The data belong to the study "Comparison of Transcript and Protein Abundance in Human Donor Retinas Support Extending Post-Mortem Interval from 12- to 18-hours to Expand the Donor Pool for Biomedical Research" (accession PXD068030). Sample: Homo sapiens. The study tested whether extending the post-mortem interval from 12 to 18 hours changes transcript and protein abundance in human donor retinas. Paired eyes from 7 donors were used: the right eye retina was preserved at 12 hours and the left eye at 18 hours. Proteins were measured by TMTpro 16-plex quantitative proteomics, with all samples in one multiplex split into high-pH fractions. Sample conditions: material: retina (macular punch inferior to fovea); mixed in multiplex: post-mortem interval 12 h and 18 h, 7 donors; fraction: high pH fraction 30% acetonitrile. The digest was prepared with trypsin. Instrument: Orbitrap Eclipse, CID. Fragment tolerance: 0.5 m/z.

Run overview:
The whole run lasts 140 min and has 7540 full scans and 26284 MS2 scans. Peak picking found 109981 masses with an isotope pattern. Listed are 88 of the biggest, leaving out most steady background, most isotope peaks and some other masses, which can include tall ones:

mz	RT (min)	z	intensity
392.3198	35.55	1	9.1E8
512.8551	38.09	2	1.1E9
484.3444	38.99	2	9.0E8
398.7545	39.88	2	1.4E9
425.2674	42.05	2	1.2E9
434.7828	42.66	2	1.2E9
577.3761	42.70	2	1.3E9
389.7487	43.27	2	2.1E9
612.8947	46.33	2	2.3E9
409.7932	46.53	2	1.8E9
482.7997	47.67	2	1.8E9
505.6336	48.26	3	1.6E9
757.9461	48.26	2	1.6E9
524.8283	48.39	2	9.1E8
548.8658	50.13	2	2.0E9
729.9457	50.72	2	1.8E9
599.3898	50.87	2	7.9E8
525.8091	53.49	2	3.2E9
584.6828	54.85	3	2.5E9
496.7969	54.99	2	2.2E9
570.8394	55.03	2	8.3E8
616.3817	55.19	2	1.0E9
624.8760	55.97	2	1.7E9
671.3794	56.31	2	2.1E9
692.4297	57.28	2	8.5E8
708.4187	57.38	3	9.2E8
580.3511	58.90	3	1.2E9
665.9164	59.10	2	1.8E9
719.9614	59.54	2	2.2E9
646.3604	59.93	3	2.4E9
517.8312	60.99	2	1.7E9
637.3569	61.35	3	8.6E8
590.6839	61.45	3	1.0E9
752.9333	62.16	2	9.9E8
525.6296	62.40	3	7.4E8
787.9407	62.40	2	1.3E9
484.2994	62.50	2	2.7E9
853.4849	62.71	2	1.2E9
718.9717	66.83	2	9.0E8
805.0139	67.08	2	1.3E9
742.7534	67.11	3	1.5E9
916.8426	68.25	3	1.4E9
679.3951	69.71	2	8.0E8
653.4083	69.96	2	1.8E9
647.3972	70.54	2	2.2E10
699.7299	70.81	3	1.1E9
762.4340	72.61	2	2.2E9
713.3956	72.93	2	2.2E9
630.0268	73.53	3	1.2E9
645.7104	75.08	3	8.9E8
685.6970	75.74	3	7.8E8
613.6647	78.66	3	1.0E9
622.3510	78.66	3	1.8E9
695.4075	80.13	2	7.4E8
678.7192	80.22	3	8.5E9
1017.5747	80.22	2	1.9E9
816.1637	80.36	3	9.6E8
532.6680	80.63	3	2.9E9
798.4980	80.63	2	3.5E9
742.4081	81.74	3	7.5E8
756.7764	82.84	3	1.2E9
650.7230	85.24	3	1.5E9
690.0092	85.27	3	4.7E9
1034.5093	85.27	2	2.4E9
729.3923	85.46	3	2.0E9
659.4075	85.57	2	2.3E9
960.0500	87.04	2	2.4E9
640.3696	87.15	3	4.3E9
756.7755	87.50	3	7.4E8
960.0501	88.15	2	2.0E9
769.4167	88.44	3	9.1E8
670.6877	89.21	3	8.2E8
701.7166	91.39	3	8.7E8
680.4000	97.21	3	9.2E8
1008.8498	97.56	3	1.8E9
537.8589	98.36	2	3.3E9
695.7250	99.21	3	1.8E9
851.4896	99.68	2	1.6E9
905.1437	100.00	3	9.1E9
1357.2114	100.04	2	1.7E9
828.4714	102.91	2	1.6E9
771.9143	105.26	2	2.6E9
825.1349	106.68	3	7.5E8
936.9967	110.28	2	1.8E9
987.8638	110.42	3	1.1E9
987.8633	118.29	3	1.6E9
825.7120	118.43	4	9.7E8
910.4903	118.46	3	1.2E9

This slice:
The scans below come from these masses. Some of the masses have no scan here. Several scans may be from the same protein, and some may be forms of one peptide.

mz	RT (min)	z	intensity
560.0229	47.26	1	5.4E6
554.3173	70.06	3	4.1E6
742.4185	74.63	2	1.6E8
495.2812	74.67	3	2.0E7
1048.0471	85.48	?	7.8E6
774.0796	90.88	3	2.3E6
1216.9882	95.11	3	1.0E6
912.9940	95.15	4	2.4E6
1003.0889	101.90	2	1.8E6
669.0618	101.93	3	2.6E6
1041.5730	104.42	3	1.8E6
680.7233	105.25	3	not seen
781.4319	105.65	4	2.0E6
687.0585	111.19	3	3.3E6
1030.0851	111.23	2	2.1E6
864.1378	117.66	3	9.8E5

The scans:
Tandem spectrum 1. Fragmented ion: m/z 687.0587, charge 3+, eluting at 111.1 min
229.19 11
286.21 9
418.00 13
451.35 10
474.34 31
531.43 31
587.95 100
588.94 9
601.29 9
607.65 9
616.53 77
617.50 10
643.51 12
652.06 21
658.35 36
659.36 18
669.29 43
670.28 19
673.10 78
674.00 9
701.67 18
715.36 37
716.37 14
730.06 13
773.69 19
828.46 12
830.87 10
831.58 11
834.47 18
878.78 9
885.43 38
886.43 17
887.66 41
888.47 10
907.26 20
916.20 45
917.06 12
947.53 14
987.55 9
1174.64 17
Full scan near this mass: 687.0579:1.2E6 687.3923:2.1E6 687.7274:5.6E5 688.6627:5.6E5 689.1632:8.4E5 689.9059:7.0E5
Proposed peptide: (tmtpro)-TITDVINIGIGGSDLGPL
ID confidence: firm
From: Glucose-6-phosphate isomerase (GPI, P06744)
Assignments:
| m/z | ion |
|---|---|
| 587.95 | b8++ |
| 673.10 | b10++ |
| 616.53 | b9++ |
| 916.20 | b16++ |
| 887.66 | b15++ |
| 885.43 | y10 |
| 715.36 | y8 |
| 658.35 | y7 |
| 531.43 | b7++ |
| 474.34 | b6++ |
| 907.26 | b16-H2O++ |
| 773.69 | b13++ |
| 659.36 | y7 isotope |
| 834.47 | b5 |
| 701.67 | b11++ |
| 1174.64 | b8 |
| 886.43 | y10 isotope |
| 947.53 | b6 |
| 716.37 | y8 isotope |
| 730.06 | b12++ |
| 828.46 | y9 |
| 229.19 | y2 |
| 830.87 | b14++ |
| 601.29 | y6 |
| 286.21 | y3 |

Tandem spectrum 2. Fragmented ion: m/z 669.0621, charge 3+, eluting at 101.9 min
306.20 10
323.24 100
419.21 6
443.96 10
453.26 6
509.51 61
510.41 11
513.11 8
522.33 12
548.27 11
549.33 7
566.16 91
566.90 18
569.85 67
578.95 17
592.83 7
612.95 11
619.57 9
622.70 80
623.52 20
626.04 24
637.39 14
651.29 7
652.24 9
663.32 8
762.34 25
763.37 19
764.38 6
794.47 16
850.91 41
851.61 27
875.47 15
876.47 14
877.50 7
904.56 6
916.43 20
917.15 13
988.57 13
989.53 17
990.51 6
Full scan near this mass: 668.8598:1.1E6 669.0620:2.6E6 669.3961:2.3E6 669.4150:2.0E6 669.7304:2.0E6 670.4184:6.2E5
Proposed peptide: (tmtpro)-TVIATNILLVDEIMR
ID confidence: firm
From: T-complex protein 1 subunit zeta (CCT6A, P40227) (or a close relative)
Assignments:
| m/z | ion |
|---|---|
| 566.16 | b8++ |
| 622.70 | b9++ |
| 509.51 | b7++ |
| 850.91 | b13++ |
| 762.34 | y6 |
| 916.43 | b14++ |
| 875.47 | y7 |
| 988.57 | y8 |
| 548.27 | y4 |
| 306.20 | y2 |
| 663.32 | y5 |
| 419.21 | y3 |
| 904.56 | b6 |

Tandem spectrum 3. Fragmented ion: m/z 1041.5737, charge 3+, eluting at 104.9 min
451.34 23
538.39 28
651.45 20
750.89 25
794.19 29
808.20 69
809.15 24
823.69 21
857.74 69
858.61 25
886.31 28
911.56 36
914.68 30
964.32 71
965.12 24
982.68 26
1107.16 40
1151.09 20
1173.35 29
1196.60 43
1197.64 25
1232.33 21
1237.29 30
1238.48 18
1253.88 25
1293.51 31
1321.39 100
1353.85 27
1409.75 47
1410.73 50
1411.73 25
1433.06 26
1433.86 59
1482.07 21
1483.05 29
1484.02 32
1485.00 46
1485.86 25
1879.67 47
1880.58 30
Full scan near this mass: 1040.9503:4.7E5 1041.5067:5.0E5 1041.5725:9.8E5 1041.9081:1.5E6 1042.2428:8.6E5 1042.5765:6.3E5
Proposed peptide: (tmtpro)-LGADVTAVEFLGHVGGVGIDMEISK(tmtpro)
ID confidence: good
From: Dihydrolipoyl dehydrogenase, mitochondrial (DLD, P09622)
Assignments:
| m/z | ion |
|---|---|
| 964.32 | b17++ |
| 857.74 | b14++ |
| 808.20 | b13++ |
| 1410.73 | y11 isotope |
| 1409.75 | y11 |
| 1196.60 | y8 |
| 911.56 | y5 |
| 1293.51 | b23++ |
| 914.68 | b16++ |
| 1173.35 | y20-H2O++ |
| 538.39 | y2 |
| 886.31 | b15++ |
| 1197.64 | y8 isotope |
| 451.34 | y1 |
| 823.69 | y13++ |
| 651.45 | y3 |

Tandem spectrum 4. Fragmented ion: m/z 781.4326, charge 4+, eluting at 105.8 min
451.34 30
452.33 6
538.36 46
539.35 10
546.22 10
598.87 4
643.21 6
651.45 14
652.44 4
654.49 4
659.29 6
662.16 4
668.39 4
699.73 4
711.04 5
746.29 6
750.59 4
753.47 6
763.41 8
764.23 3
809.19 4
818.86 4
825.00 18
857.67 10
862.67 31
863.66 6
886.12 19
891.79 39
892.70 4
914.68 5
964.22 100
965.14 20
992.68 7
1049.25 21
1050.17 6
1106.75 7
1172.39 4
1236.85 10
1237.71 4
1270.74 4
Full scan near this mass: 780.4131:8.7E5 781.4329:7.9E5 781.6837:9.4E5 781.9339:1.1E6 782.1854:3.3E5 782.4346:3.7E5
Same neutral mass as scan 3, at another charge. Recurring here: scan 3's b14++, b15++, b17++, y1, y2 and y3.
Proposed peptide: (tmtpro)-LGADVTAVEFLGHVGGVGIDMEISK(tmtpro)
ID confidence: firm
From: Dihydrolipoyl dehydrogenase, mitochondrial (DLD, P09622)
Assignments:
| m/z | ion |
|---|---|
| 964.22 | b17++ |
| 538.36 | y2 |
| 451.34 | y1 |
| 1049.25 | b19++ |
| 886.12 | b15++ |
| 651.45 | y3 |
| 857.67 | b14++ |
| 1236.85 | b22++ |
| 546.22 | b3 |
| 539.35 | y2 isotope |
| 763.41 | y4-NH3 |
| 992.68 | b18++ |
| 1106.75 | b20++ |
| 452.33 | y1 isotope |
| 598.87 | y8++ |
| 1172.39 | b21++ |
| 652.44 | y3 isotope |
| 764.23 | y4-NH3 isotope |

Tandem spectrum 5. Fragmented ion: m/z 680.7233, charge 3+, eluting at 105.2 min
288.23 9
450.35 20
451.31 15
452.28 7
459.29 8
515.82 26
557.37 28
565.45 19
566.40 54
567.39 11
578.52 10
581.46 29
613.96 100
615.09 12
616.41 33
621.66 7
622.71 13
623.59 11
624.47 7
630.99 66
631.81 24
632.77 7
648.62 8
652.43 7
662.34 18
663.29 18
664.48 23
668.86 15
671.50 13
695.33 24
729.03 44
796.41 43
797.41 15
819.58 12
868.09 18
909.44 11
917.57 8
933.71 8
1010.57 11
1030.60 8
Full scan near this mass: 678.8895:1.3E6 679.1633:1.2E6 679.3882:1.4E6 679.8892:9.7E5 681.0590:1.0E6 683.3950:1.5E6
Proposed peptide: (tmtpro)-LDGITLLTLTEYDLR
ID confidence: firm
From: Sphingomyelin synthase-related protein 1 (SAMD8, Q96LT4)
Assignments:
| m/z | ion |
|---|---|
| 613.96 | b9-H2O++ |
| 566.40 | y4 or b8++ |
| 729.03 | b11-H2O++ |
| 796.41 | y6 |
| 557.37 | b8-H2O++ |
| 515.82 | b7++ |
| 695.33 | y5 |
| 664.48 | b10-H2O++ |
| 868.09 | b13-H2O++ |
| 797.41 | y6 isotope |
| 819.58 | b12++ |
| 909.44 | y7 |
| 1010.57 | y8 |
| 288.23 | y2 |
| 1030.60 | b7 |
| 933.71 | b14++ |
| 459.29 | b6++ |
| 917.57 | b6 |

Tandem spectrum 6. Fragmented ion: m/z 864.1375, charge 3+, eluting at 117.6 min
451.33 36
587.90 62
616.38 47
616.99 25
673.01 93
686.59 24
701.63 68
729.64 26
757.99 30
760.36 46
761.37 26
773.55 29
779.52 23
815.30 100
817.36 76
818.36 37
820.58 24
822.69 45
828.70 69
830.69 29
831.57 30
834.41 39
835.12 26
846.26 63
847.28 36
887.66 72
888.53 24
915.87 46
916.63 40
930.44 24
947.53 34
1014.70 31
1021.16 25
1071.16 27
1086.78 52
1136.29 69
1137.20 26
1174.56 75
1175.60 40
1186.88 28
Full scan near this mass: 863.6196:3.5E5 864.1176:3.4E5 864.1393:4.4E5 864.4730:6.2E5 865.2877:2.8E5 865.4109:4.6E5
Relative to scan 1, this peptide measures about 531.24 Da heavier. Shared peaks include that scan's b5, b6, b8, b11++, b13++, b15++ and b16++. Shifted by that mass: scan 1's y2 to 760.36 (y7 here), y3 to 817.36 (y8 here).
Proposed peptide: (tmtpro)-TITDVINIGIGGSDLGPLMVTEA
ID confidence: good
From: Glucose-6-phosphate isomerase (GPI, P06744)
Assignments:
| m/z | ion |
|---|---|
| 817.36 | y8 |
| 1174.56 | b8 |
| 887.66 | b15++ |
| 1136.29 | b20++ |
| 701.63 | b11++ |
| 1086.78 | b19++ |
| 760.36 | y7 |
| 915.87 | b16++ |
| 1175.60 | b8 isotope |
| 834.41 | b5 |
| 818.36 | y8 isotope |
| 947.53 | b6 |
| 773.55 | b13++ |
| 1186.88 | b21++ |
| 761.37 | y7 isotope |
| 1021.16 | b18++ |
| 930.44 | y9 |

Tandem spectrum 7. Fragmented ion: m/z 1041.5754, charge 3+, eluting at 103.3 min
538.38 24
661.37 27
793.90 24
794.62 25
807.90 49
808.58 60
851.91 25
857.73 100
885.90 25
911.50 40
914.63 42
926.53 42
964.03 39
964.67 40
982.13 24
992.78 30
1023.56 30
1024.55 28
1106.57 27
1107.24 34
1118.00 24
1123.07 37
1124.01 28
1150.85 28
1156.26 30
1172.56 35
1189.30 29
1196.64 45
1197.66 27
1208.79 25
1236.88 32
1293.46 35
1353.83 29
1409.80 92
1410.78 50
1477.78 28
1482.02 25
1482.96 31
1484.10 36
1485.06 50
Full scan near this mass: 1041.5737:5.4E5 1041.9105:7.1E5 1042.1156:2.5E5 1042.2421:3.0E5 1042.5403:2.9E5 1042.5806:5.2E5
The same neutral mass as scan 4, at another charge, but 2 min earlier. Recurring here: scan 4's b14++, b15++, b17++, b18++, b20++, b21++, b22++ and y2.
Proposed peptide: (tmtpro)-LGADVTAVEFLGHVGGVGIDMEISK(tmtpro)
ID confidence: firm
From: Dihydrolipoyl dehydrogenase, mitochondrial (DLD, P09622)
Assignments:
| m/z | ion |
|---|---|
| 857.73 | b14++ |
| 1409.80 | y11 |
| 1410.78 | y11 isotope |
| 807.90 | b13++ |
| 1196.64 | y8 |
| 914.63 | b16++ |
| 911.50 | y5 |
| 964.03 | b17++ |
| 1293.46 | b23++ |
| 1172.56 | b21++ |
| 1236.88 | b22++ |
| 992.78 | b18++ |
| 1477.78 | b12 |
| 661.37 | b4 |
| 1106.57 | b20++ |
| 1197.66 | y8 isotope |
| 851.91 | y14++ |
| 885.90 | b15++ |
| 538.38 | y2 |
| 982.13 | y16++ |

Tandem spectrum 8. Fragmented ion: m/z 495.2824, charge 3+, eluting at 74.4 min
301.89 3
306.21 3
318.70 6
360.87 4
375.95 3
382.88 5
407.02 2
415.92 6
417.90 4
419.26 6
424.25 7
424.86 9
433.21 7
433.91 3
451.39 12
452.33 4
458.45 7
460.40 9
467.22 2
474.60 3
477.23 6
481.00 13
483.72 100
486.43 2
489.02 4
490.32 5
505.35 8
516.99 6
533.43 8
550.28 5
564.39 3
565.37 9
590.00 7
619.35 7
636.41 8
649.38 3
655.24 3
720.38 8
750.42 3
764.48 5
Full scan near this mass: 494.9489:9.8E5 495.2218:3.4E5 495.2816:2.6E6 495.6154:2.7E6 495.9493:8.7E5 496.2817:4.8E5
Proposed peptide: (tmtpro)-FLAQTEALMR
ID confidence: firm
From: Glucose-6-phosphate isomerase (GPI, P06744)
Assignments:
| m/z | ion |
|---|---|
| 451.39 | y8-H2O++ |
| 424.86 | y7++ |
| 565.37 | b2 |
| 460.40 | y8++ |
| 636.41 | b3 |
| 720.38 | y6 |
| 619.35 | y5 |
| 419.26 | y3 |
| 490.32 | y4 |
| 764.48 | b4 |
| 306.21 | y2 |

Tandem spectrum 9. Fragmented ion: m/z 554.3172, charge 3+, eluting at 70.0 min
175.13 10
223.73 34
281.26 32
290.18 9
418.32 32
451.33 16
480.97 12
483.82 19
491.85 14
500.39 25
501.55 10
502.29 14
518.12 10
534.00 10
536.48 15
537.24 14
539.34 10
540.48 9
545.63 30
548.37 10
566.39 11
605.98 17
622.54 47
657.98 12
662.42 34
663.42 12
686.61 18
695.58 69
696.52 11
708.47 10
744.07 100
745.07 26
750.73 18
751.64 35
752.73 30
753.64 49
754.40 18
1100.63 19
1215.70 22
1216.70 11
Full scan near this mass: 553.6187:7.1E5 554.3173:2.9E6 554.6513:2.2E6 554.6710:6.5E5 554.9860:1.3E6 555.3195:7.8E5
Proposed peptide: (tmtpro)-LPFPIIDDRN(deam)R
ID confidence: firm
From: Peroxiredoxin-6 (PRDX6, P30041)
Assignments:
| m/z | ion |
|---|---|
| 744.07 | b10++ |
| 622.54 | y10++ |
| 662.42 | b3 |
| 223.73 | y3++ |
| 281.26 | y4++ |
| 418.32 | b1 |
| 500.39 | y8++ |
| 1215.70 | b8 |
| 1100.63 | b7 |
| 686.61 | b9++ |
| 663.42 | b3 isotope |
| 1216.70 | b8 isotope |
| 548.37 | parent-H2O+++ |
| 175.13 | y1 |
| 290.18 | y2 |

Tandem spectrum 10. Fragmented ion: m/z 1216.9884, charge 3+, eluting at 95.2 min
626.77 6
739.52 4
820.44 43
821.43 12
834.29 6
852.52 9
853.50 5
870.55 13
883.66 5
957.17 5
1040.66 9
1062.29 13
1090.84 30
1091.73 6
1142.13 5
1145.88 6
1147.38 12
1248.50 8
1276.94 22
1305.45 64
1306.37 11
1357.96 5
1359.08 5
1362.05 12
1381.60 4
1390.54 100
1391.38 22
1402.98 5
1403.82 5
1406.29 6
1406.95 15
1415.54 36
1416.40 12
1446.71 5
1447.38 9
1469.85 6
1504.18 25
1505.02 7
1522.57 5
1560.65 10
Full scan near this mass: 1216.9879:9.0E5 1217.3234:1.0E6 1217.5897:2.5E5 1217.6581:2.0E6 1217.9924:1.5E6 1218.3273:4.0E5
Proposed peptide: TITDVINIGIGGSDLGPLM(ox)VTEALK(tmtpro)PYSSGGPR
ID confidence: firm
From: Glucose-6-phosphate isomerase (GPI, P06744)
Assignments:
| m/z | ion |
|---|---|
| 1390.54 | y25++ |
| 1305.45 | y23++ |
| 820.44 | y8 |
| 1415.54 | b25++ |
| 1090.84 | y18++ |
| 1504.18 | y27++ |
| 1276.94 | y22++ |
| 870.55 | b8 |
| 1062.29 | y17++ |
| 821.43 | y8 isotope |
| 1147.38 | y19++ |
| 1362.05 | y24++ |
| 1560.65 | y28++ |
| 852.52 | b8-H2O |
| 1040.66 | b10 |
| 1248.50 | y21++ |
| 1145.88 | y31+++ |
| 1469.85 | b15 |
| 1406.29 | b25-H2O++ |
| 834.29 | y13++ |
| 1446.71 | y26++ |
| 883.66 | y14++ |
| 957.17 | y15++ |
| 739.52 | b7-H2O |

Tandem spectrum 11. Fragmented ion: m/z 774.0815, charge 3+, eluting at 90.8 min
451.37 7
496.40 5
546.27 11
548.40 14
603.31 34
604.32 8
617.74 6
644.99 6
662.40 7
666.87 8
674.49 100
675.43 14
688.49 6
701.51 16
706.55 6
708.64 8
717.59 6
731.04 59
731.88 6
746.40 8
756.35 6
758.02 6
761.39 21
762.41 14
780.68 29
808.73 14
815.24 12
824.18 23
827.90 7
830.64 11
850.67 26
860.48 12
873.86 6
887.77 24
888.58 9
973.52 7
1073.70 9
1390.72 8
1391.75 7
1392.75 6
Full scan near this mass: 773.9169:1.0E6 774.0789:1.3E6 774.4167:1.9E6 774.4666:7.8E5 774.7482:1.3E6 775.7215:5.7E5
Proposed peptide: (tmtpro)-SWSVNLDQLLVSAGDQQR
ID confidence: good
From: PDZ domain-containing protein 2 (PDZD2, O15018)
Assignments:
| m/z | ion |
|---|---|
| 674.49 | b9++ or y6 |
| 731.04 | b10++ |
| 603.31 | y5 |
| 780.68 | b11++ |
| 850.67 | b13-H2O++ |
| 824.18 | b12++ |
| 761.39 | y7 |
| 815.24 | b12-H2O++ |
| 860.48 | y8 |
| 546.27 | y4 |
| 1073.70 | b17++ |
| 604.32 | y5 isotope |
| 746.40 | b4-H2O |
| 973.52 | y9 |
| 496.40 | b6++ |

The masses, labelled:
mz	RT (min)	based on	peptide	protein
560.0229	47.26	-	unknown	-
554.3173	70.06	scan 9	(tmtpro)-LPFPIIDDRN(deam)R	PRDX6
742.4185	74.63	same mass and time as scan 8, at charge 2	(tmtpro)-FLAQTEALMR	GPI
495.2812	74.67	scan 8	(tmtpro)-FLAQTEALMR	GPI
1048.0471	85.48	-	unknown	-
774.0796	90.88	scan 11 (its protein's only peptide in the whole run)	(tmtpro)-SWSVNLDQLLVSAGDQQR	PDZD2 (rests on one peptide)
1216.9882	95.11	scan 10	TITDVINIGIGGSDLGPLM(ox)VTEALK(tmtpro)PYSSGGPR	GPI
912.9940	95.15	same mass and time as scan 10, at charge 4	TITDVINIGIGGSDLGPLM(ox)VTEALK(tmtpro)PYSSGGPR	GPI
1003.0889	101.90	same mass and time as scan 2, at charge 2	(tmtpro)-TVIATNILLVDEIMR	CCT6A (or a close relative)
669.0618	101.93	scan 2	(tmtpro)-TVIATNILLVDEIMR	CCT6A (or a close relative)
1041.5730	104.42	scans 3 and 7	(tmtpro)-LGADVTAVEFLGHVGGVGIDMEISK(tmtpro)	DLD
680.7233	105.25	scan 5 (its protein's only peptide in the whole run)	(tmtpro)-LDGITLLTLTEYDLR	SAMD8 (rests on one peptide)
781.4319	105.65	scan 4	(tmtpro)-LGADVTAVEFLGHVGGVGIDMEISK(tmtpro)	DLD
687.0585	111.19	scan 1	(tmtpro)-TITDVINIGIGGSDLGPL	GPI
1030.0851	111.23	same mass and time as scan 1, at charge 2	(tmtpro)-TITDVINIGIGGSDLGPL	GPI
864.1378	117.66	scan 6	(tmtpro)-TITDVINIGIGGSDLGPLMVTEA	GPI

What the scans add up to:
- Scans 1, 6, 8 and 10: 4 peptides of Glucose-6-phosphate isomerase (GPI, P06744). These scans cover residues 148-180 and 429-438 of its 558 residues.